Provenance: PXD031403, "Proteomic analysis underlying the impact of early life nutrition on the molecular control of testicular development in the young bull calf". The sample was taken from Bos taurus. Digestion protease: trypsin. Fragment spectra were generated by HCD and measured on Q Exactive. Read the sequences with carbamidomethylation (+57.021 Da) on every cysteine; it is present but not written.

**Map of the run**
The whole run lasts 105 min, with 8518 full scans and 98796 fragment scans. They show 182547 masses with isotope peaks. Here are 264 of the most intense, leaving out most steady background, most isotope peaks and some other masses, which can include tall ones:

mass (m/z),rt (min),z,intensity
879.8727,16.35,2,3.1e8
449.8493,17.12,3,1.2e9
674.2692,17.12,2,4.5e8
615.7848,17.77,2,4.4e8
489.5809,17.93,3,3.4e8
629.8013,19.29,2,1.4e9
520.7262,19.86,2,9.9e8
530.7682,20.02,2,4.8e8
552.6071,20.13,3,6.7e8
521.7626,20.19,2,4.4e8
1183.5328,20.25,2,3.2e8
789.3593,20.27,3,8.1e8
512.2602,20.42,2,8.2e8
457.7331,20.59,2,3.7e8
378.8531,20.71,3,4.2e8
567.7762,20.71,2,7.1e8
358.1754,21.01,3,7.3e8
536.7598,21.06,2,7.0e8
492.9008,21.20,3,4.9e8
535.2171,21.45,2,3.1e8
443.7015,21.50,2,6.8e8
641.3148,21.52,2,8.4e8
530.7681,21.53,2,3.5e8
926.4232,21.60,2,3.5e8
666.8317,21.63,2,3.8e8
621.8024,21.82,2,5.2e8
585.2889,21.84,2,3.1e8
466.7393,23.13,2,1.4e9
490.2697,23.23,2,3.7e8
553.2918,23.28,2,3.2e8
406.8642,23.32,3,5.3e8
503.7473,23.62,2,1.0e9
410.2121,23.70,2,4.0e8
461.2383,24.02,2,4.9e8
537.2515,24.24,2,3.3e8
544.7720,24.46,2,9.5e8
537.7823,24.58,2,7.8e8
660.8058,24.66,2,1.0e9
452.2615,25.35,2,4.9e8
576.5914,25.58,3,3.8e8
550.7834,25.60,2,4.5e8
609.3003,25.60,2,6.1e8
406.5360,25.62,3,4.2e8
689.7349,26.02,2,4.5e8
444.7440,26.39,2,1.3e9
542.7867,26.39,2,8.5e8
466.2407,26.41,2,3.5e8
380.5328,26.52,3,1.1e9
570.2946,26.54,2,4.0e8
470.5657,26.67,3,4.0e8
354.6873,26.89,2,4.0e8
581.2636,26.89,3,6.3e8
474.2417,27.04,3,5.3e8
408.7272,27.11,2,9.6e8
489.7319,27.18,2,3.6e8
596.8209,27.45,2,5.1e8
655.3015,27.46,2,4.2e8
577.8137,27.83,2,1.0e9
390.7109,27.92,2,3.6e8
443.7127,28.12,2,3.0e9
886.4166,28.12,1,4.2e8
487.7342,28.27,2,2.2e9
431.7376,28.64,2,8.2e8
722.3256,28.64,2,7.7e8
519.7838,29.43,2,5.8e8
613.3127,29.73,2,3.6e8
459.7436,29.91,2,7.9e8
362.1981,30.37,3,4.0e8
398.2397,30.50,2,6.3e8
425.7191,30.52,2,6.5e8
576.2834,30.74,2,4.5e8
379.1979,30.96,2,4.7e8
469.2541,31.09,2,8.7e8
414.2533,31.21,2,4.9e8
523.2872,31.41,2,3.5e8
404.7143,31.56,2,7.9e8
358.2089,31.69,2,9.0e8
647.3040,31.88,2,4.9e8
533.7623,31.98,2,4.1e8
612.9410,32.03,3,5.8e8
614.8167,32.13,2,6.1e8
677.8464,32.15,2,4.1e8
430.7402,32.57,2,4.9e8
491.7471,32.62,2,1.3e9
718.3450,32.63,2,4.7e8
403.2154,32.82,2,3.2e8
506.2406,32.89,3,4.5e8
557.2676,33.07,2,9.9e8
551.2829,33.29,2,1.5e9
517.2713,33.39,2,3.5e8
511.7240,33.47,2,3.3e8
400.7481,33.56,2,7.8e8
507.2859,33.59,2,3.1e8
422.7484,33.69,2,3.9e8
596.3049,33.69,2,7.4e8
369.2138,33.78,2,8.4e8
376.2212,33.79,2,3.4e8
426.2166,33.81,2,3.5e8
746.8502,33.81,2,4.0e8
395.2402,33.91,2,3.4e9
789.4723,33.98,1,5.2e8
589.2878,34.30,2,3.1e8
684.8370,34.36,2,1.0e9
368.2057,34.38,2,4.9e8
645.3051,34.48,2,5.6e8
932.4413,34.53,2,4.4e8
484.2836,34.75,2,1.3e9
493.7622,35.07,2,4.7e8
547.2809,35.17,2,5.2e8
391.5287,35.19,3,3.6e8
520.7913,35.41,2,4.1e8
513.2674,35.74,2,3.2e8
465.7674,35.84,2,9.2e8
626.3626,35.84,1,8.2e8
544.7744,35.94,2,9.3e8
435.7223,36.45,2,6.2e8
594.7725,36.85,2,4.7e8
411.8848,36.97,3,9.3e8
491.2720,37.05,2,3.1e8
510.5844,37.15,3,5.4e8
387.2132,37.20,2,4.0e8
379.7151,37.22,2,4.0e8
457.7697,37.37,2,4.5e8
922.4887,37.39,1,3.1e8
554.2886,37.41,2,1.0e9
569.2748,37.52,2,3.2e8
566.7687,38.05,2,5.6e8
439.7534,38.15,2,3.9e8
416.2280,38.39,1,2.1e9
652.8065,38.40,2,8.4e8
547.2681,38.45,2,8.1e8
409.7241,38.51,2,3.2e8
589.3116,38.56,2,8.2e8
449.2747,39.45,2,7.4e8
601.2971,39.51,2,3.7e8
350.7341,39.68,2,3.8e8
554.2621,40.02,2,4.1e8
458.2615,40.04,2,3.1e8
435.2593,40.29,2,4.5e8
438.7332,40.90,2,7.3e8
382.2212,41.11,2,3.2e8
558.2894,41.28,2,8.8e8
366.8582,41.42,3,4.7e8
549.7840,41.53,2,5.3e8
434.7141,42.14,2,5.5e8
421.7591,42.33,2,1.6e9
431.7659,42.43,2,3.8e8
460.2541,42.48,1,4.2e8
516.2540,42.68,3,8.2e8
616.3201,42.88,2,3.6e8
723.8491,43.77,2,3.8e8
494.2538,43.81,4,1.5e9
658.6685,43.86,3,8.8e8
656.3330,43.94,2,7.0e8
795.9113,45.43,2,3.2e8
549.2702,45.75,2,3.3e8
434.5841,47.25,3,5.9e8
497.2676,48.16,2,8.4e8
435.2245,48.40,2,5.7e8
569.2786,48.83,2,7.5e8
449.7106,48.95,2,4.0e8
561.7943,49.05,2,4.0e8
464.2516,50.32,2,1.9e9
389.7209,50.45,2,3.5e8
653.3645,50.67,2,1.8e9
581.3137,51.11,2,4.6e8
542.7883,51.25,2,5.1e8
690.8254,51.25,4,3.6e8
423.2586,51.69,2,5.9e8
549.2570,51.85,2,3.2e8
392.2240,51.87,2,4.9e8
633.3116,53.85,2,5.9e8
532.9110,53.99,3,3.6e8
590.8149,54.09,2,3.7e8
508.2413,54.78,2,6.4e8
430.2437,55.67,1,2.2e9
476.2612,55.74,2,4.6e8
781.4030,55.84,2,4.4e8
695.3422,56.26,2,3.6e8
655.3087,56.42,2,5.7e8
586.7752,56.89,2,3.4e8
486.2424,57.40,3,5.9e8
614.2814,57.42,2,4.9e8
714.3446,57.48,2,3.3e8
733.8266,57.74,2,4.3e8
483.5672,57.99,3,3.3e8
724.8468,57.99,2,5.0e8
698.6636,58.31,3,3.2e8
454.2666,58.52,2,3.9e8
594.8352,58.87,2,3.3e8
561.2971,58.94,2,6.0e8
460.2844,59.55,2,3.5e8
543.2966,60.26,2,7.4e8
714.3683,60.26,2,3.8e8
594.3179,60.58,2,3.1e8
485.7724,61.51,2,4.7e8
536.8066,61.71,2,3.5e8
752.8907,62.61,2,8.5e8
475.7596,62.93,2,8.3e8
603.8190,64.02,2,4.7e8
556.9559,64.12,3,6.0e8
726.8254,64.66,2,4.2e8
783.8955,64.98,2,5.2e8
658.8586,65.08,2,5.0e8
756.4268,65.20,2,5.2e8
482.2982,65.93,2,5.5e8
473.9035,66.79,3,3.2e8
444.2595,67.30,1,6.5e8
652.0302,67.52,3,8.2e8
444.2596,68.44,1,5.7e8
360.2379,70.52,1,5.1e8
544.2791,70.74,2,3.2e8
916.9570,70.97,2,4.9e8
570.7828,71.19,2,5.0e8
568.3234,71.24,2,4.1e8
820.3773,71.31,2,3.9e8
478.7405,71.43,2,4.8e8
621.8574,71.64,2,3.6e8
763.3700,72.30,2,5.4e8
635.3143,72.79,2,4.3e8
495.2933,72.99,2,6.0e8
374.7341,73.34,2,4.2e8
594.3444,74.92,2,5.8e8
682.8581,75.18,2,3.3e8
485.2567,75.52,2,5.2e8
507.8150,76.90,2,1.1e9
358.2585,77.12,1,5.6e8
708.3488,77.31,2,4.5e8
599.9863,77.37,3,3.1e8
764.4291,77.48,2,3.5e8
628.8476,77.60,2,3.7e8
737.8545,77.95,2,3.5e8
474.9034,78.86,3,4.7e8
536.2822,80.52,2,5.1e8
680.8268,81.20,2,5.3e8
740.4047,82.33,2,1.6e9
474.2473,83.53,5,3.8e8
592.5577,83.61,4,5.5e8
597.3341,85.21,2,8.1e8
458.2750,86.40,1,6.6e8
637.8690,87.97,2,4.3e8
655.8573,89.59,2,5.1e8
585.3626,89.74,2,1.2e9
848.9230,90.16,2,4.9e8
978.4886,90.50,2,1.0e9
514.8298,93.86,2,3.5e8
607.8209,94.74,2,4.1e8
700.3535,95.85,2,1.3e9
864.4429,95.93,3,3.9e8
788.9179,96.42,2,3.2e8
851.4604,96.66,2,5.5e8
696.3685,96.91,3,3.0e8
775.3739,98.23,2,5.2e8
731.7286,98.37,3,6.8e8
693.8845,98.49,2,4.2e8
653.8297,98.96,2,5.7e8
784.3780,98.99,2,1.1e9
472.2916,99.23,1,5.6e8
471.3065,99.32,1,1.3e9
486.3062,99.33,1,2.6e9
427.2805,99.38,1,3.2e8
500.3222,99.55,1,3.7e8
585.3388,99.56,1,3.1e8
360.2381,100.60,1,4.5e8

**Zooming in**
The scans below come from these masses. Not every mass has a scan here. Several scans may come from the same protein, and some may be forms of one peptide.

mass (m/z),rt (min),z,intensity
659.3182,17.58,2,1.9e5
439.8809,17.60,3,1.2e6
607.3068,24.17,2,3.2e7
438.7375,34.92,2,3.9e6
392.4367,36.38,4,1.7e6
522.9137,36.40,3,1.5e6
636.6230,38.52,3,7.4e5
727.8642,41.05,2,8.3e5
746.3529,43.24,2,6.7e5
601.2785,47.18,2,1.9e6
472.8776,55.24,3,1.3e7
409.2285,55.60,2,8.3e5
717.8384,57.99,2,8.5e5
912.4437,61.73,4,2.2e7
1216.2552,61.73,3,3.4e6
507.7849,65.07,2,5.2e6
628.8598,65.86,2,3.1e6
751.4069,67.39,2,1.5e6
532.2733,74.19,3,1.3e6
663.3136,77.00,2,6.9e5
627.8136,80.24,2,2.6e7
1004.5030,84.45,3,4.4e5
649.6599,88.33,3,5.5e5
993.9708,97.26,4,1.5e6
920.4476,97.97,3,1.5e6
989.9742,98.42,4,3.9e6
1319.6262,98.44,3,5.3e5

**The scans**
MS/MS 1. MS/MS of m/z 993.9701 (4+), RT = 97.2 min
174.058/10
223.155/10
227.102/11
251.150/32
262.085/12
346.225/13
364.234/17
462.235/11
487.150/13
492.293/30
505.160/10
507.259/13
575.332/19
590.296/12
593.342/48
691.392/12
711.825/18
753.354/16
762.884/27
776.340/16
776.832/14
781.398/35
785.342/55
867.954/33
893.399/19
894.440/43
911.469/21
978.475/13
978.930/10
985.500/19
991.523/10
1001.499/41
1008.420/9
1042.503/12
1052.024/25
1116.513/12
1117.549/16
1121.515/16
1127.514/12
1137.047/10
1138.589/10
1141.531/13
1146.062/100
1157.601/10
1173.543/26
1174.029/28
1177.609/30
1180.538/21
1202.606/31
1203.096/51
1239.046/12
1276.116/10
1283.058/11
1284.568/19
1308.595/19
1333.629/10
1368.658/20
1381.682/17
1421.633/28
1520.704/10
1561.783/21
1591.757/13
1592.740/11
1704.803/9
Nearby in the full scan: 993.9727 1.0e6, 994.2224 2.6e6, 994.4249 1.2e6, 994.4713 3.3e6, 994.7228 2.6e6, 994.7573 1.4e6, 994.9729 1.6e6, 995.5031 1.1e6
Peak identities: y20²⁺ 1146.062, b14²⁺ 785.342, b5 593.342, y17²⁺ 1001.499, b2 251.150, y21²⁺ 1202.606, b4 492.293, y11 1421.633, y18²⁺ 1052.024, b11 1180.538, b5-H2O 575.332, b12 1308.595, y7 893.399, y10 1284.568, b13²⁺ 711.825, b3 364.234, b14-H2O²⁺ 776.340, y19²⁺ 1117.549, y9 1121.515, b14-NH3²⁺ 776.832, y13 1591.757, b3-H2O 346.225, int NM(ox) 262.085, y4 590.296, y30³⁺ 1127.514, y3 462.235, y20-H2O²⁺ 1137.047, y12 1520.704, y22²⁺ 1276.116, a2 223.155, y8 1008.420, y14 1704.803
Likeliest peptide: HLIQTPSGCGEQNM(ox)IGMTPTVIAVHYLDSTDQWEK
Probability correct: 0.99
From: Complement C3 (C3, Q2UVX4)
Probably co-isolated: VAAPEGYDCYFDNVGGEFSNVAITQMK (3+), giving y4 507.259, y9 991.523, y10 1138.589, y13 1381.682

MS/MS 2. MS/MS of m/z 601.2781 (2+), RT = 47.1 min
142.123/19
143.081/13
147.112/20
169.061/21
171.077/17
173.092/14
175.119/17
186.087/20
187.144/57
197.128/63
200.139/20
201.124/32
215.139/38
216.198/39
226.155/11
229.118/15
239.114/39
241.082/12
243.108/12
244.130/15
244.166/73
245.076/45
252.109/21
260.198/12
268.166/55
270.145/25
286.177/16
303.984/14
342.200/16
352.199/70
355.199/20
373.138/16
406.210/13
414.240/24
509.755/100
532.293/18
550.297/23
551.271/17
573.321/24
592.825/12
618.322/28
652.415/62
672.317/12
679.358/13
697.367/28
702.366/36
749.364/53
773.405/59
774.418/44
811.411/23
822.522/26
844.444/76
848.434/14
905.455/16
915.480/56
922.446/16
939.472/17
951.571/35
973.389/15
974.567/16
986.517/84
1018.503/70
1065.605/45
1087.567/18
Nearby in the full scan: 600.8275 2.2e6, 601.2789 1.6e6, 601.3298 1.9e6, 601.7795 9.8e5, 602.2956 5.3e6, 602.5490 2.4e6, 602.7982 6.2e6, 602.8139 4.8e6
Peak identities: b3 352.199, y2-H2O 245.076, b2 239.114, b6 697.367, b5 550.297, b7 811.411, b5-H2O 532.293, b8 939.472, b8-NH3 922.446, y3-H2O 373.138, b7²⁺ 406.210, b6-H2O 679.358
Likeliest peptide: THLPTFNQED
Probability correct: 0.99
From: Ectonucleotide pyrophosphatase/phosphodiesterase family member 1 (ENPP1, F1MNS5)
Probably co-isolated: LTAAAAESLEPK (2+), giving y1 147.112, b2 215.139, y2 244.166, b3 286.177, y5 573.321, y6 702.366, y7 773.405, y8 844.444, y9 915.480, y10 986.517, y11 1087.567

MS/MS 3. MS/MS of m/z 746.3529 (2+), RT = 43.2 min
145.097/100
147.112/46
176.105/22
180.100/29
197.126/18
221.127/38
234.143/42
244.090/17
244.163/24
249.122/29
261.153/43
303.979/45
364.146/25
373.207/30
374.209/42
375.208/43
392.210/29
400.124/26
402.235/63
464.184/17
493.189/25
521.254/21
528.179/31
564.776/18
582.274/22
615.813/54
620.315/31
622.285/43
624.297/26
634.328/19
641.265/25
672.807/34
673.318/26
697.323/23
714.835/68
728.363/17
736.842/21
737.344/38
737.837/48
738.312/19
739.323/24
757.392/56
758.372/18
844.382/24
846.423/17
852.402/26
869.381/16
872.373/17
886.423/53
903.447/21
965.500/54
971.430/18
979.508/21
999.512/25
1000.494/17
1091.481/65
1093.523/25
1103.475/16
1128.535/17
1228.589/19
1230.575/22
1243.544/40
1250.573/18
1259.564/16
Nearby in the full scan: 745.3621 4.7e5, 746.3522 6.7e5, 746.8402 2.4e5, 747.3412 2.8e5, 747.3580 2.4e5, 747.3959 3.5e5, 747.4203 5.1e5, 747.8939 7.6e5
Peak identities: y7 757.392, y8 886.423, precursor-NH3²⁺ 737.837, y1 147.112, y11²⁺ 622.285, y2 234.143, y4-H2O 374.209, precursor-H2O²⁺ 737.344, a2 221.127, y12²⁺ 672.807, y6 620.315, y4 392.210, b2 249.122, b3 364.146, b4 493.189, y9 999.512, a7 844.382, y5 521.254, y10²⁺ 564.776, b8 971.430, b7 872.373, y10 1128.535, y8-NH3 869.381
Likeliest peptide: FTDELEHVESASK
Probability correct: 0.99
From: Protein diaphanous homolog 2 (DIAPH2, A0A3Q1MNK0)

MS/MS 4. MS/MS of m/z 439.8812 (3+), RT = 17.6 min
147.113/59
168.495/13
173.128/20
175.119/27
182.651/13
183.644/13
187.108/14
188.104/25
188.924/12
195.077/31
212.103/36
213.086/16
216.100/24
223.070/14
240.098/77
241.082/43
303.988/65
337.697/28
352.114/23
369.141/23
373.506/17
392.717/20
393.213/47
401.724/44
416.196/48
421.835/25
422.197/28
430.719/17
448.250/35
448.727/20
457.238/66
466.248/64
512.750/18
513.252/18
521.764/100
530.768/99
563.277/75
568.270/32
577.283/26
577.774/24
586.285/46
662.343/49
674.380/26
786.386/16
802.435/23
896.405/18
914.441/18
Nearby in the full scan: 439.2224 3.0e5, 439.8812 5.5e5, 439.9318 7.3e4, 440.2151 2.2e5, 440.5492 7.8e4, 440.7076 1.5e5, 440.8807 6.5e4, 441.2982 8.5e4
Peak identities: y8-H2O²⁺ 521.764, y8²⁺ 530.768, b2-H2O 240.098, y7-H2O²⁺ 457.238, y7²⁺ 466.248, y1 147.113, y6-NH3²⁺ 393.213, y9-NH3²⁺ 586.285, y6²⁺ 401.724, b2-NH3 241.082, y5²⁺ 337.697, y5 674.380, b3-H2O 369.141, y6 802.435, y6-H2O²⁺ 392.717, y7-NH3 914.441
Likeliest peptide: EQEEQERLEK
Probability correct: 0.99
From: MAP7 domain containing 2 (MAP7D2, A0AAA9SFZ5)

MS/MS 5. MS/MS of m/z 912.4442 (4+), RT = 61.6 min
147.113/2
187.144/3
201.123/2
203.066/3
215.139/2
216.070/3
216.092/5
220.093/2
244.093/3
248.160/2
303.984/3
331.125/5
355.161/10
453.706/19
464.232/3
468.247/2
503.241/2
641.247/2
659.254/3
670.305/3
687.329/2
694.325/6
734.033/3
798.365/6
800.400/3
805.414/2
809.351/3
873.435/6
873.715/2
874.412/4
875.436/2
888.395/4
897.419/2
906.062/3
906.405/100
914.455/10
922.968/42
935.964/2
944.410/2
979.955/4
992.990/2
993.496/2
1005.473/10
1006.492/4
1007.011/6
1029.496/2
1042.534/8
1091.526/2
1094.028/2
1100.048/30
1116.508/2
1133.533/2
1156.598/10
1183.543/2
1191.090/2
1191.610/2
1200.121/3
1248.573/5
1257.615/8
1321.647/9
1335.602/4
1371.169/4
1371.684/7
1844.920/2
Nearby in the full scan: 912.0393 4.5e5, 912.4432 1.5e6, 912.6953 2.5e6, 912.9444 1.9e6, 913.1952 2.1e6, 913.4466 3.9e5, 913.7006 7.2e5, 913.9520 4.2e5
Peak identities: y8 906.405, b17²⁺ 922.968, b21²⁺ 1100.048, y8²⁺ 453.706, y9 1005.473, int PAAD 355.161, b22²⁺ 1156.598, b26³⁺ 914.455, b25²⁺ 1321.647, b24²⁺ 1257.615, b20²⁺ 1042.534, b19²⁺ 1007.011, b16²⁺ 873.435, y6 694.325, int SDQ 331.125, y11 1248.573, y12 1335.602, b26²⁺ 1371.169, y8-H2O 888.395, b23³⁺ 800.400, int SD 203.066, int DQ 244.093, y4 464.232, y7 809.351, int PDTESE 659.254, a2 187.144, y10 1133.533, y1 147.113, y10-NH3 1116.508, b23-H2O²⁺ 1191.090, b17 1844.920, y2 248.160, b2 215.139, b21-NH3²⁺ 1091.526, int LS 201.123, b7 805.414, int PAADL 468.247, y9²⁺ 503.241
Likeliest peptide: TLNPEHLGQGGVQREEVPAADLSDQVPDTESETK
Probability correct: 0.99
From: Complement C3 (C3, Q2UVX4)

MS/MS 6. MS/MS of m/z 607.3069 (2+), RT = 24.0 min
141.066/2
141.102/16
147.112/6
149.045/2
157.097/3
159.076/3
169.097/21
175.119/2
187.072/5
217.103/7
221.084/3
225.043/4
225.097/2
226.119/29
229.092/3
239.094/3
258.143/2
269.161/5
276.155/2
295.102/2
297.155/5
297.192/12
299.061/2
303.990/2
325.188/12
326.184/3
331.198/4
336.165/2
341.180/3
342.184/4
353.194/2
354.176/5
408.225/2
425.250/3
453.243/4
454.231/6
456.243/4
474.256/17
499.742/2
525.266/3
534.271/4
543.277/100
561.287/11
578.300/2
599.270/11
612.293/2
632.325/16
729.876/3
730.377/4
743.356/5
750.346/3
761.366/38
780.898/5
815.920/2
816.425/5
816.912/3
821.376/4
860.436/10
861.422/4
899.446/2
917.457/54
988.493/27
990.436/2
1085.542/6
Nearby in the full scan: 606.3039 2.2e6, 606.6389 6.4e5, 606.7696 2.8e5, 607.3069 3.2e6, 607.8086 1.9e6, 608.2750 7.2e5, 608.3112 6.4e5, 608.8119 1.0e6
Peak identities: y11²⁺ 543.277, y9 917.457, y7 761.366, b3 226.119, y10 988.493, int AP 169.097, y4 474.256, int AP-CO 141.102, y6 632.325, int PAGV 325.188, y5 561.287, y8 860.436, int PAGVE 454.231, y1 147.112, y11 1085.542, b5 354.176, b4 297.155, y7-H2O 743.356, a4 269.161, y11-H2O²⁺ 534.271, b6 453.243, y4-H2O 456.243, int AS 159.076, a5 326.184, int PAGVEA 525.266, int GV 157.097, a6 425.250, y9-H2O 899.446, b5-H2O 336.165, int AS-H2O 141.066, y2 276.155, y2-H2O 258.143
Likeliest peptide: GAPAGVEASPTEK
Probability correct: 0.99
From: MAP7 domain containing 2 (MAP7D2, A0AAA9SFZ5)

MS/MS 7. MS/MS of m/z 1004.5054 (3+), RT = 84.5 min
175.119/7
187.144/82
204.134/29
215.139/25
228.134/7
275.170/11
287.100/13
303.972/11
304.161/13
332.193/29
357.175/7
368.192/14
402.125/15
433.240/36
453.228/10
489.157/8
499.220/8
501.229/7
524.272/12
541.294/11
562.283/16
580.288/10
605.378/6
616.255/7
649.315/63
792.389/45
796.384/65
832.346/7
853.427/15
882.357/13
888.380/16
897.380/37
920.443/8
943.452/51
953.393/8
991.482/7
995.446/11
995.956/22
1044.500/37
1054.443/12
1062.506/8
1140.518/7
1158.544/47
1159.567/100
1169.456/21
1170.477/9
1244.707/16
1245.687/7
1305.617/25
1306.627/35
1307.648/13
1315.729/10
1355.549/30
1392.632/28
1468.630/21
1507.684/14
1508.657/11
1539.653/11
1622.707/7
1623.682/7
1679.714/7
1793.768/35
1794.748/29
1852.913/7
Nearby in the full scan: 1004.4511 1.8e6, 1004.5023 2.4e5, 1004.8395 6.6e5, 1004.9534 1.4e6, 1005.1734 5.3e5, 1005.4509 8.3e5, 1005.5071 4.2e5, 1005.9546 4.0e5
Peak identities: y10 1159.567, y6 792.389, y9-H2O 1044.500, y11 1306.627, b11 1244.707, b15²⁺ 853.427, int PAAQ 368.192, y2 304.161, b12 1315.729, y10²⁺ 580.288, y7 920.443, y9 1062.506, b16 1852.913, y8 991.482, y1 175.119, y14-NH3 1679.714, b5 605.378
Likeliest peptide: LLIQHPLDSQVAM(ox)NEFPAAQPLYDER
Probability correct: 0.90
From: Protein diaphanous homolog 2 (DIAPH2, A0A3Q1MNK0)

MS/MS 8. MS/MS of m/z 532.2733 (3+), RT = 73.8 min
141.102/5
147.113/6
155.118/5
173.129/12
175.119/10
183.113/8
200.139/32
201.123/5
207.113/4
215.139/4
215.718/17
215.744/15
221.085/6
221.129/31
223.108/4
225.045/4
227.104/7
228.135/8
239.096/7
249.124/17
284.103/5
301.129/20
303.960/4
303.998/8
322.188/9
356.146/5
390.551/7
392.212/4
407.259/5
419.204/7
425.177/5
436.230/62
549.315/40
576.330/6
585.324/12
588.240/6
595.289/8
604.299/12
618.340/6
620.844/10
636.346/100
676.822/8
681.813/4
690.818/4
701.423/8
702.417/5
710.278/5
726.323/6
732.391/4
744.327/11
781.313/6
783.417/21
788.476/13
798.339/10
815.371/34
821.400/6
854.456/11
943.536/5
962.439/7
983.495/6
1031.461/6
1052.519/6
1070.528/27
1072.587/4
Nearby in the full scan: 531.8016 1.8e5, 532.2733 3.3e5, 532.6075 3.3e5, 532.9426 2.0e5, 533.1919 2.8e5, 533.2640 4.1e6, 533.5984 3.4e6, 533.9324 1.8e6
Peak identities: no ion series assigned
Likeliest peptide: no peptide assigned
Some peaks fit a peptide that may have been co-isolated: NLYHSEAFSINFR (3+), giving y1 175.119, b2 228.135, y2 322.188, y3 436.230, y4 549.315, y5 636.346, b6 744.327, y6 783.417, b7 815.371, y7 854.456, b8 962.439, y8 983.495, y9 1070.528

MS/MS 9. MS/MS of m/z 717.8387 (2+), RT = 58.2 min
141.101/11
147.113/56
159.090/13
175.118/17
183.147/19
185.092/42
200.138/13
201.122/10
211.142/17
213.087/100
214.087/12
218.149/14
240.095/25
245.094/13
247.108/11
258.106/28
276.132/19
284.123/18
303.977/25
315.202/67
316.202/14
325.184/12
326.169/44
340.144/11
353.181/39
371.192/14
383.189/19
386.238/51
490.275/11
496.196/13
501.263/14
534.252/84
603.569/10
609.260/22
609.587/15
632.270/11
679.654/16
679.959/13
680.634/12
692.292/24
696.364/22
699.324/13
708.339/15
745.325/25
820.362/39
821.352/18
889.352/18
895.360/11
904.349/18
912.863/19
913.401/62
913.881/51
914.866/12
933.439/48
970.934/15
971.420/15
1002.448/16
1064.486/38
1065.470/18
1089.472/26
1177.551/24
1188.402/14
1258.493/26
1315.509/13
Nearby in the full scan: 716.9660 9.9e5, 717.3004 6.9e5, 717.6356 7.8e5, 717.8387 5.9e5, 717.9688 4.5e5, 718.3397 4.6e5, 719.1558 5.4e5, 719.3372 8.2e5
Peak identities: y7 933.439, y6 820.362, b3-H2O 353.181, y8 1064.486, b2 258.106, b2-H2O 240.095, y9 1177.551, y5 692.292, y1 175.118, b3 371.192
Likeliest peptide: EQIMLQMEQER
Probability correct: 0.99
From: MAP7 domain containing 2 (MAP7D2, A0AAA9SFZ5)

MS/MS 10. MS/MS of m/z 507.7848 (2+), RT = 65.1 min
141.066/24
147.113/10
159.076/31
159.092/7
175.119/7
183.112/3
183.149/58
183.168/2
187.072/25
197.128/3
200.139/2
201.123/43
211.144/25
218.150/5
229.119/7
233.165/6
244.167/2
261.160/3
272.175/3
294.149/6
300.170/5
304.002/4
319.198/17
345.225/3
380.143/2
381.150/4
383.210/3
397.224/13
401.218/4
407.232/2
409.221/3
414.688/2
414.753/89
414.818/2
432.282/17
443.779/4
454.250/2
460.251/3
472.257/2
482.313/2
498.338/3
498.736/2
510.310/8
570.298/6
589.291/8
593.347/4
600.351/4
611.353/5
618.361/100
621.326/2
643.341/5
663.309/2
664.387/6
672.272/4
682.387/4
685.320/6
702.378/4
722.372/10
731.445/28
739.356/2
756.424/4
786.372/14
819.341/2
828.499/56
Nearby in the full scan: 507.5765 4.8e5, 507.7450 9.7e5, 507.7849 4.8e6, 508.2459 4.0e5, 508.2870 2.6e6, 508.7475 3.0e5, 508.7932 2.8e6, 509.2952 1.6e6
Peak identities: y5 618.361, y7²⁺ 414.753, int PI-CO 183.149, y7 828.499, y2-NH3 201.123, a2 159.076, y6 731.445, int PI 211.144, b2 187.072, y3 319.198, y4 432.282, int PIW 397.224, y1 147.113, int PIWL 510.310, imm W 159.092, int IW 300.170, y2 218.150, int PIWLT 611.353, int WLT 401.218, y5-H2O 600.351, int IW-CO 272.175, int WLT-H2O 383.210, y2-H2O 200.139, int WLTA 472.257
Likeliest peptide: GEPIWLTAK
Probability correct: 0.99
From: Ectonucleotide pyrophosphatase/phosphodiesterase family member 1 (ENPP1, F1MNS5)
Probably co-isolated: DHQYQFLEDAVR (3+), giving y1 175.119, y3 345.225, b3 381.150, y4 460.251, y5 589.291, b5 672.272, y6 702.378, b6 819.341

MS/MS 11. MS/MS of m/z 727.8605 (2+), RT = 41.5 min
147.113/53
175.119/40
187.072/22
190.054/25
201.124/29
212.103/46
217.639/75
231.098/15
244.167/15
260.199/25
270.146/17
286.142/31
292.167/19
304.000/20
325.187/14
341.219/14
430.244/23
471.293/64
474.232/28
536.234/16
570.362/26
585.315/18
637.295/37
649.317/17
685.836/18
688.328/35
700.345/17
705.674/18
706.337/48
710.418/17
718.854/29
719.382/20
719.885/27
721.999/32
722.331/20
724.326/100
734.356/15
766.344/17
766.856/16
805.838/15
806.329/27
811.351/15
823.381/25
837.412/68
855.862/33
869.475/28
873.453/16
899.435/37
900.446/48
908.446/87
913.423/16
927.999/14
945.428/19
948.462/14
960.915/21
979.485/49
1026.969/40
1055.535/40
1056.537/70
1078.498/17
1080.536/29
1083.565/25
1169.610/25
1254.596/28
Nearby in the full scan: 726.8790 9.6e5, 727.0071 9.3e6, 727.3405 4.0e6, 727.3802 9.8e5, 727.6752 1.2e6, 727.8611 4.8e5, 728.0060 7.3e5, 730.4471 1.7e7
Peak identities: y6 724.326, y8 908.446, y7 837.412, y9 979.485, y1 175.119, y5 637.295, precursor-H2O²⁺ 718.854, y10 1080.536, b2 201.124, y12 1254.596, y4 474.232, b3-H2O 270.146
Likeliest peptide: LSSSTAAISYSPDR
Probability correct: 0.99
From: MAP7 domain containing 2 (MAP7D2, A0AAA9SFZ5)
Probably co-isolated: KYEDICPSTHNM(ox)DVPNIK (3+), giving y1 147.113, y2 260.199, b2 292.167, y4 471.293, b4 536.234, y5 570.362, b5 649.317

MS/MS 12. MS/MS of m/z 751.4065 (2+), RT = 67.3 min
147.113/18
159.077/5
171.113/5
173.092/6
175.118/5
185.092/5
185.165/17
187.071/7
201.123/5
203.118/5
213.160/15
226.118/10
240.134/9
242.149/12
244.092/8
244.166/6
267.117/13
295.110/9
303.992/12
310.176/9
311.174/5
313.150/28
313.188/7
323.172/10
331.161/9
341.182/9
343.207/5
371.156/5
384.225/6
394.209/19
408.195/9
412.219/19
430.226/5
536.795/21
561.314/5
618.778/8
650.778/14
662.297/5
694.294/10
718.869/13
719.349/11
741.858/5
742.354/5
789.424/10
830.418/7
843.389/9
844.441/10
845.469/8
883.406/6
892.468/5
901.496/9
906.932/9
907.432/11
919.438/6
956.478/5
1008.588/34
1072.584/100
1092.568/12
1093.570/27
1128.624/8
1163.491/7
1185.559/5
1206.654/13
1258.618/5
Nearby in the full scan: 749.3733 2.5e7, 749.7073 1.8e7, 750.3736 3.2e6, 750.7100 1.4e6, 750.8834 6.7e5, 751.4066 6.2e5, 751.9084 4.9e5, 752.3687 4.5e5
Peak identities: y10 1072.584, y10-CH4SO 1008.588, b4-H2O 313.150, y10²⁺ 536.795, b5-H2O 412.219, b3-H2O 226.118, y7 789.424, b4 331.161, int PSVG 341.182, b2 173.092, y1 175.118, b5 430.226
Likeliest peptide: ATASVPSVGLM(ox)SPLR
Probability correct: 0.90
From: MAP7 domain containing 2 (MAP7D2, A0AAA9SFZ5)

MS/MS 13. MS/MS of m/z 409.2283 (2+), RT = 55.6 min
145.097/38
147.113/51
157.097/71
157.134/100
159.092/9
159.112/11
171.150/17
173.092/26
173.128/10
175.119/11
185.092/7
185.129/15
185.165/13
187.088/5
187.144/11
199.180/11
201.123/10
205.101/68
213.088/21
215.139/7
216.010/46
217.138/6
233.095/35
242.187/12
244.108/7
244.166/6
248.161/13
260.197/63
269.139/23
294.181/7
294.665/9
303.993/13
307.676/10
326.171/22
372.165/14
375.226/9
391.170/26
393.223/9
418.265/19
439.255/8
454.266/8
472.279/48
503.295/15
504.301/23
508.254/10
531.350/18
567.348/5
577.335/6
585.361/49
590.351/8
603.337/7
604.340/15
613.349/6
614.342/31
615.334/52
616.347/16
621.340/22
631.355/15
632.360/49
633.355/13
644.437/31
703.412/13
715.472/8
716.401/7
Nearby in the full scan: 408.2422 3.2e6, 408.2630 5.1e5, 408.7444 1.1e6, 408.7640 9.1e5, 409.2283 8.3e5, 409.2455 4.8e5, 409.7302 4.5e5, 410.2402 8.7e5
Peak identities: a2 205.101, y2 260.197, y1 147.113, y5 585.361, y4 472.279, b2 233.095, int LPD 326.171, y2-H2O 242.187, y3 375.226, y4-H2O 454.266, int LPDL 439.255, y6 716.401, y5-H2O 567.348
Likeliest peptide: TMLPDLK
Probability correct: 0.99
From: Protein diaphanous homolog 2 (DIAPH2, A0A3Q1MNK0)

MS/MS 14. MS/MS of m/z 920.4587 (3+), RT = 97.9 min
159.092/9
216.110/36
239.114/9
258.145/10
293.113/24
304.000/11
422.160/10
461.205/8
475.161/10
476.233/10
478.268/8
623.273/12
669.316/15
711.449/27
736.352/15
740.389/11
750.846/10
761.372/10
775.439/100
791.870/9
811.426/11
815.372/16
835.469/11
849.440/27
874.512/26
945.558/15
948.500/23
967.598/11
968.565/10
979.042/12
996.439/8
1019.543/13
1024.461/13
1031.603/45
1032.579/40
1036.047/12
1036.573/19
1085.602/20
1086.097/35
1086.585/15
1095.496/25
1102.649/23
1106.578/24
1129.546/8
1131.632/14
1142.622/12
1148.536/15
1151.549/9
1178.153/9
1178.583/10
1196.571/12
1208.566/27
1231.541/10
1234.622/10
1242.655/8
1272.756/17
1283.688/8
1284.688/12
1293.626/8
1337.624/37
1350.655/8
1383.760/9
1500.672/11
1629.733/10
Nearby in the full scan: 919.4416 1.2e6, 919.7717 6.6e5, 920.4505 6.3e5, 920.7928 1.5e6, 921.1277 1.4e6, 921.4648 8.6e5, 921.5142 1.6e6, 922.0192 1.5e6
Peak identities: y7 849.440, y10 1106.578, y8 948.500, y6 736.352, y9 1019.543, b12 1196.571, y5 623.273, y12 1234.622, y2-H2O 258.145, b8 761.372, y4 476.233
Likeliest peptide: PYGTVTAANSSFLTDGASAVLIM(ox)AEEK
Probability correct: 0.90
From: Trifunctional enzyme subunit beta, mitochondrial (HADHB, O46629)

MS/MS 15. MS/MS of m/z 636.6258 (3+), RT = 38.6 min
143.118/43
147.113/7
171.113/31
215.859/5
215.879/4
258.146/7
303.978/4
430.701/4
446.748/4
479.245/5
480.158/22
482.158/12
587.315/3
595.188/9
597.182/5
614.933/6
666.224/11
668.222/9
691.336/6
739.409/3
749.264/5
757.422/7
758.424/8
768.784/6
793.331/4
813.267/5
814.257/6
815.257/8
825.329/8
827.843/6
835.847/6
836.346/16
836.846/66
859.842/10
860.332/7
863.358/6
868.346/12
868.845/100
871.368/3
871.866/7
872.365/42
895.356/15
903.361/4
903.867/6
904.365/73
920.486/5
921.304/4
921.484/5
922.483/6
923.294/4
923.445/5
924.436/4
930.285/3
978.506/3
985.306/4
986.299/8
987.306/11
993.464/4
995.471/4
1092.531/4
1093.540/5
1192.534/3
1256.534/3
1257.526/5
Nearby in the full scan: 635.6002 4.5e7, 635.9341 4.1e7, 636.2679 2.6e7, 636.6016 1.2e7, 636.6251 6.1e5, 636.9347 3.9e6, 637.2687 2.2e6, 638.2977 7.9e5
Peak identities: y7 691.336, b8 903.361, b13-H2O 1256.534
Likeliest peptide: (ac)-M(ox)EHGVGYAAATAGTEGATR
Probability correct: 0.60
From: MAP7 domain containing 2 (MAP7D2, A0AAA9SFZ5), if the peptide is right

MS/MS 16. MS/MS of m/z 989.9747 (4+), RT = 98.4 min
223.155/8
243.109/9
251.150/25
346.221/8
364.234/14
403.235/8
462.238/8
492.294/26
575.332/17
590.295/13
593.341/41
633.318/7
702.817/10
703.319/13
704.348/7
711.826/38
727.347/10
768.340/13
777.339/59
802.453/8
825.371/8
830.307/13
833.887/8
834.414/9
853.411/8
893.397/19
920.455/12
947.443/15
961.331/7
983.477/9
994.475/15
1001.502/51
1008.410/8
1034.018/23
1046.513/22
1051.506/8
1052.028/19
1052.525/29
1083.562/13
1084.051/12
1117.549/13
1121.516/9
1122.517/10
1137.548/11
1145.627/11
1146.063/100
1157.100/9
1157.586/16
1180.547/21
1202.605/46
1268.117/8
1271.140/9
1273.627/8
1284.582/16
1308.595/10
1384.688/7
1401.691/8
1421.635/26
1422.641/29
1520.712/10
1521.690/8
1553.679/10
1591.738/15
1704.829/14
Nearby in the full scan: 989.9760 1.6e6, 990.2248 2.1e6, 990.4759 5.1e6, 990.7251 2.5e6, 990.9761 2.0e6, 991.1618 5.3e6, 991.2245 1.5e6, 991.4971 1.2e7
Relative to scan 1, this peptide measures about 15.98 Da lighter. Shared peaks include that scan's y12, y13, y14, y17²⁺, y18²⁺, y19²⁺, y20²⁺ and y21²⁺. Shifted by that mass, divided by the ion's charge: scan 1's b14²⁺ to 777.339, y22²⁺ to 1268.117.
Peak identities: y20²⁺ 1146.063, b14²⁺ 777.339, y17²⁺ 1001.502, y21²⁺ 1202.605, b5 593.341, b13²⁺ 711.826, y18²⁺ 13C 1052.525, b13 1422.641, y11 1421.635, b4 492.294, b2 251.150, b11 1180.547, y18²⁺ 1052.028, y7 893.397, b5-H2O 575.332, y10 1284.582, b9 994.475, y13 1591.738, y14 1704.829, b3 364.234, y4 590.295, y19²⁺ 1117.549, b13-NH3²⁺ 703.319, b14-H2O²⁺ 768.340, y20-NH3²⁺ 1137.548, b14 1553.679, b12 1308.595, b13-H2O²⁺ 702.817, y9 13C 1122.517, y12 1520.712, int QN 243.109, y9 1121.516, b3-H2O 346.221, y22²⁺ 1268.117, b10 1051.506, a2 223.155, y8 1008.410, b15²⁺ 833.887, y3 462.238, b15-NH3²⁺ 825.371
Likeliest peptide: HLIQTPSGCGEQNMIGMTPTVIAVHYLDSTDQWEK
Probability correct: 0.99
From: Complement C3 (C3, Q2UVX4)

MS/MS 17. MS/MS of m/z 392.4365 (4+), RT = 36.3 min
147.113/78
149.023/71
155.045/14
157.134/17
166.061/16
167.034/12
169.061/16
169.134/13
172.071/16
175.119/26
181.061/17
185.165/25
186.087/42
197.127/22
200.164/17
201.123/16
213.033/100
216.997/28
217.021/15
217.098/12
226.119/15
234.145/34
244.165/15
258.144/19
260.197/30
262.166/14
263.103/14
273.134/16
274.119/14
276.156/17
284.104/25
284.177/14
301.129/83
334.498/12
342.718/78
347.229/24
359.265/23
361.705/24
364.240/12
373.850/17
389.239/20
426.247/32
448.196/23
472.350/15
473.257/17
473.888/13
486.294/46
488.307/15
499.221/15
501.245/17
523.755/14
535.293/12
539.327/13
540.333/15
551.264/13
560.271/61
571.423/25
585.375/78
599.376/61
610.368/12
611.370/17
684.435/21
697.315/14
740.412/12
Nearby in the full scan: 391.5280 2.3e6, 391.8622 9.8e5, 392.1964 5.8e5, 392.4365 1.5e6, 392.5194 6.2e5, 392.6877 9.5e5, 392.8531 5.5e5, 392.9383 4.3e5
Peak identities: y1 147.113, y10²⁺ 560.271, y2 234.145, y3 347.229, b3 448.196, y10³⁺ 373.850, b4²⁺ 273.134, y10-H2O²⁺ 551.264, y12³⁺ 473.888, y5 535.293
Likeliest peptide: FYHPDKEDGMLSK
Probability correct: 0.99
From: Complement C3 (C3, Q2UVX4)

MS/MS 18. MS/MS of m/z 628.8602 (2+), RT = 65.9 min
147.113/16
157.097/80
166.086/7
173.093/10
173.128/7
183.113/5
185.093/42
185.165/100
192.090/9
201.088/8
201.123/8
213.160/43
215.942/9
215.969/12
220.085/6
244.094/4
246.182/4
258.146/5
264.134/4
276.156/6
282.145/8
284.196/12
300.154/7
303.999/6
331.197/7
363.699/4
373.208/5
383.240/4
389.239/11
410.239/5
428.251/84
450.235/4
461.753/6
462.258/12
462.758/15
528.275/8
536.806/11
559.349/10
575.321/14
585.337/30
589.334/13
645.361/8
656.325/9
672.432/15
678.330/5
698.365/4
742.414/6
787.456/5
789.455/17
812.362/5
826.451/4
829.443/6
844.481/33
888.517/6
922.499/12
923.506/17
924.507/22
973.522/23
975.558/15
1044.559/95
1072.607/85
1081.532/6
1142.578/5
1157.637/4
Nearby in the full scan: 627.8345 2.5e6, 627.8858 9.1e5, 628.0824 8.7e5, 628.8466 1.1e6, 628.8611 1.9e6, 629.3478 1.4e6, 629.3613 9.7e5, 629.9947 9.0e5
Peak identities: a2 185.165, y10 1044.559, b2 213.160, y8 844.481, y9 973.522, y1 147.113, y6 672.432, b3 284.196, y3 389.239, y5 559.349, y2 276.156, y7 787.456, y2-H2O 258.146, b7 698.365, y11 1157.637
Likeliest peptide: VIAEGDLGIIEK
Probability correct: 0.99
From: 3'(2'),5'-bisphosphate nucleotidase 1 (BPNT1, Q3ZCK3)
Probably co-isolated: SPPSVTLFPPSK (2+), giving b2 185.093, b3 282.145, y3 331.197, y4 428.251, y5 575.321, y7 789.455, b8 829.443, y8 888.517, y9 975.558, y10 1072.607

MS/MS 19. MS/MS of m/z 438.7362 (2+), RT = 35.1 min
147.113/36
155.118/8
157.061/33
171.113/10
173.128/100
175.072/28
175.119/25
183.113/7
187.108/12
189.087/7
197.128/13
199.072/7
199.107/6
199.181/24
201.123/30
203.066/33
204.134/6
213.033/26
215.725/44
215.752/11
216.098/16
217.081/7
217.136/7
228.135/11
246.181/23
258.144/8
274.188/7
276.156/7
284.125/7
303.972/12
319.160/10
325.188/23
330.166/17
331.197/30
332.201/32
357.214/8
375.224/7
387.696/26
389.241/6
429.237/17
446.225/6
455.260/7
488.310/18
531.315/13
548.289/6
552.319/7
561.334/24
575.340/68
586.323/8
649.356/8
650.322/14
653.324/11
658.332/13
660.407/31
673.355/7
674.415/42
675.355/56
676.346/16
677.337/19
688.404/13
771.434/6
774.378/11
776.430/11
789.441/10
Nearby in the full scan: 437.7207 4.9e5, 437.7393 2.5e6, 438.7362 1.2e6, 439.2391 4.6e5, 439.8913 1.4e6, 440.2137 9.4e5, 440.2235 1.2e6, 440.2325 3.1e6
Peak identities: y5 575.340, y6 674.415, y1 147.113, b2 203.066, a2 175.072, y2 246.181, y4 488.310, int SLE 330.166, int VSLE 429.237, y7 789.441, y3-H2O 357.214, b3-H2O 284.125, y3 375.224, y7-H2O 771.434
Likeliest peptide: SDVSLEVK
Probability correct: 0.99
From: MAP7 domain containing 2 (MAP7D2, A0AAA9SFZ5)

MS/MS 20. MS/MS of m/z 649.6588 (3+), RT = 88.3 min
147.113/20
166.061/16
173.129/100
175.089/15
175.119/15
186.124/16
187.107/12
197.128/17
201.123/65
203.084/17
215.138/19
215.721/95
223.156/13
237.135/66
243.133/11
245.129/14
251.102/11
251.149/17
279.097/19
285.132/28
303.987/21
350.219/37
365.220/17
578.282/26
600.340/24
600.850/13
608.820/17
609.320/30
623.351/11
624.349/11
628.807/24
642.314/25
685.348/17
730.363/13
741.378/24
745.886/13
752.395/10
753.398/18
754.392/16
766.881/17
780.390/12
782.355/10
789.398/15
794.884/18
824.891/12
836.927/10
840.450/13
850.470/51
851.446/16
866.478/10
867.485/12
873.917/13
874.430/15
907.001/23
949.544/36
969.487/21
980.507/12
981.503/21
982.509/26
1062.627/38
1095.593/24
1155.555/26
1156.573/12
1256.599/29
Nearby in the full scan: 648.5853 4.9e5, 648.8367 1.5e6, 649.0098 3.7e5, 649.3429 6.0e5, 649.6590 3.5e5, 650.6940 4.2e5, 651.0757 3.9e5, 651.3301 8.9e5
Peak identities: a2 173.129, b2 201.123, y11 1256.599, b5 578.282, y10 1155.555, y5 642.314, y6 741.378, y11²⁺ 628.807, y8 969.487, y12²⁺ 685.348, y13²⁺ 766.881, y1 175.119, y7 840.450
Likeliest peptide: SLVDYLTGEEVVCHVAR
Probability correct: 0.99
From: Large ribosomal subunit protein mL44 (MRPL44, Q2KIS2)

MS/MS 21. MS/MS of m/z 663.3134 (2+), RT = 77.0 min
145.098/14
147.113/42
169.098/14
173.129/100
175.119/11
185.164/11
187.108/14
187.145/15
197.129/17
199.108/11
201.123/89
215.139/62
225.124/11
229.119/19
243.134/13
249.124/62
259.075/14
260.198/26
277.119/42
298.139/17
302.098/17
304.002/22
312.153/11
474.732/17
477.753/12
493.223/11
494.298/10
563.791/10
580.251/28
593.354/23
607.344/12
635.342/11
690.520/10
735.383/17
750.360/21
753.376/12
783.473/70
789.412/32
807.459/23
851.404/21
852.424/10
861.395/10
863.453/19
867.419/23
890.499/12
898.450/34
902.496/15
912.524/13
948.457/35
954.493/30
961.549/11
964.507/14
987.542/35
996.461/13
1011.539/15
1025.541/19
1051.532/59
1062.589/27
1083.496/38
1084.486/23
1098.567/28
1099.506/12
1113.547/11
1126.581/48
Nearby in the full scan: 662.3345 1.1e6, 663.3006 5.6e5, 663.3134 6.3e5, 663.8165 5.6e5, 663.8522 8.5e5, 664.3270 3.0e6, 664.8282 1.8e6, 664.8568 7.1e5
Peak identities: a2 215.139, y1 147.113, y8 1083.496, y2 260.198, y6 867.419, b2 243.134, y7 996.461, y5 753.376, b3-H2O 312.153, b2-H2O 225.124
Likeliest peptide: ELSENCFWLK
Probability correct: 0.99
From: Protein diaphanous homolog 2 (DIAPH2, A0A3Q1MNK0)
Probably co-isolated: TVTAM(ox)DVVYALK (2+), giving b2 201.123, y4 494.298, y7 807.459, y8 954.493, y9 1025.541, y10 1126.581

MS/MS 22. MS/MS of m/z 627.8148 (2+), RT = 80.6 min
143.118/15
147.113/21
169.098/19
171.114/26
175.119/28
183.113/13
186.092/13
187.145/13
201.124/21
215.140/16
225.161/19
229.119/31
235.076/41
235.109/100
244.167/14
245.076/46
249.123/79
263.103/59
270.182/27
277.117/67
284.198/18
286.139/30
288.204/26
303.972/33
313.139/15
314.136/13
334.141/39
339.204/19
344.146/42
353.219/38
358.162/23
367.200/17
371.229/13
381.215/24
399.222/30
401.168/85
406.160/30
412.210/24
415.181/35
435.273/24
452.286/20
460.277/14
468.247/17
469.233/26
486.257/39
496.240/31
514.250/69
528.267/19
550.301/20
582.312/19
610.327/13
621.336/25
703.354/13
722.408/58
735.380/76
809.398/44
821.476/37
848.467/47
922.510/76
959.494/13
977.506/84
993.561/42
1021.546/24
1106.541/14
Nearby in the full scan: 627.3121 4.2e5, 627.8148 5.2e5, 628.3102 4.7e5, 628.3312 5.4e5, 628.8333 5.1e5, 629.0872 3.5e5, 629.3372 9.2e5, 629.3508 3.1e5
Peak identities: no ion series assigned
Likeliest peptide: no peptide assigned
Some peaks fit a peptide that may have been co-isolated: FEELNADLFR (2+), giving y1 175.119, b2 277.117, b3 406.160, y3 435.273, y4 550.301, y5 621.336, y6 735.380, y7 848.467, y8 977.506, y9 1106.541

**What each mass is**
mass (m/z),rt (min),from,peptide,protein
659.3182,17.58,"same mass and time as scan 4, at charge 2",EQEEQERLEK,MAP7D2
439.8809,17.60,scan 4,EQEEQERLEK,MAP7D2
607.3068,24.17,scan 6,GAPAGVEASPTEK,MAP7D2
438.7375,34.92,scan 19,SDVSLEVK,MAP7D2
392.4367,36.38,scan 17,FYHPDKEDGMLSK,C3
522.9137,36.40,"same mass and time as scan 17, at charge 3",FYHPDKEDGMLSK,C3
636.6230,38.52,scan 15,(ac)-M(ox)EHGVGYAAATAGTEGATR (uncertain),"MAP7D2, if the peptide is right"
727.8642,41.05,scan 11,LSSSTAAISYSPDR,MAP7D2
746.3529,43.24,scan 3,FTDELEHVESASK,DIAPH2
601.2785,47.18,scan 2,THLPTFNQED,ENPP1
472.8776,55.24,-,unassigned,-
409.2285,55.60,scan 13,TMLPDLK,DIAPH2
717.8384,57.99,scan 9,EQIMLQMEQER,MAP7D2
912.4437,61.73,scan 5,TLNPEHLGQGGVQREEVPAADLSDQVPDTESETK,C3
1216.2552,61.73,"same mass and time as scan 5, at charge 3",TLNPEHLGQGGVQREEVPAADLSDQVPDTESETK,C3
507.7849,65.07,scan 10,GEPIWLTAK,ENPP1
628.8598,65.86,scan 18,VIAEGDLGIIEK,BPNT1
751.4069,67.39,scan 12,ATASVPSVGLM(ox)SPLR,MAP7D2
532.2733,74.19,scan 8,unassigned,-
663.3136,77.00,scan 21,ELSENCFWLK,DIAPH2
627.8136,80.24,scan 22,unassigned,-
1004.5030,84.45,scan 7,LLIQHPLDSQVAM(ox)NEFPAAQPLYDER,DIAPH2
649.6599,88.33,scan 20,SLVDYLTGEEVVCHVAR,MRPL44
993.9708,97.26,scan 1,HLIQTPSGCGEQNM(ox)IGMTPTVIAVHYLDSTDQWEK,C3
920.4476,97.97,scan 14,PYGTVTAANSSFLTDGASAVLIM(ox)AEEK,HADHB
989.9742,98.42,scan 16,HLIQTPSGCGEQNMIGMTPTVIAVHYLDSTDQWEK,C3
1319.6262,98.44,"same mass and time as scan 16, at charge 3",HLIQTPSGCGEQNMIGMTPTVIAVHYLDSTDQWEK,C3

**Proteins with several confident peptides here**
- Scans 1, 5, 16 and 17: 3 peptides of Complement C3 (C3, Q2UVX4). These scans cover residues 945-978, 1001-1035 and 1490-1502 of its 1661 residues.
- Scans 2 and 10: 2 peptides of Ectonucleotide pyrophosphatase/phosphodiesterase family member 1 (ENPP1, F1MNS5). These scans cover residues 303-311 and 915-924 of its 924 residues.
- Scans 3, 7, 13 and 21: 4 peptides of Protein diaphanous homolog 2 (DIAPH2, A0A3Q1MNK0). These scans cover residues 62-87, 357-363, 639-648 and 883-895 of its 1116 residues.
- Scans 4, 6, 9, 11, 12 and 19: 6 peptides of MAP7 domain containing 2 (MAP7D2, A0AAA9SFZ5). These scans cover residues 186-199, 283-295, 302-316, 452-461, 560-570 and 587-594 of its 765 residues. Scan 15 may belong here too.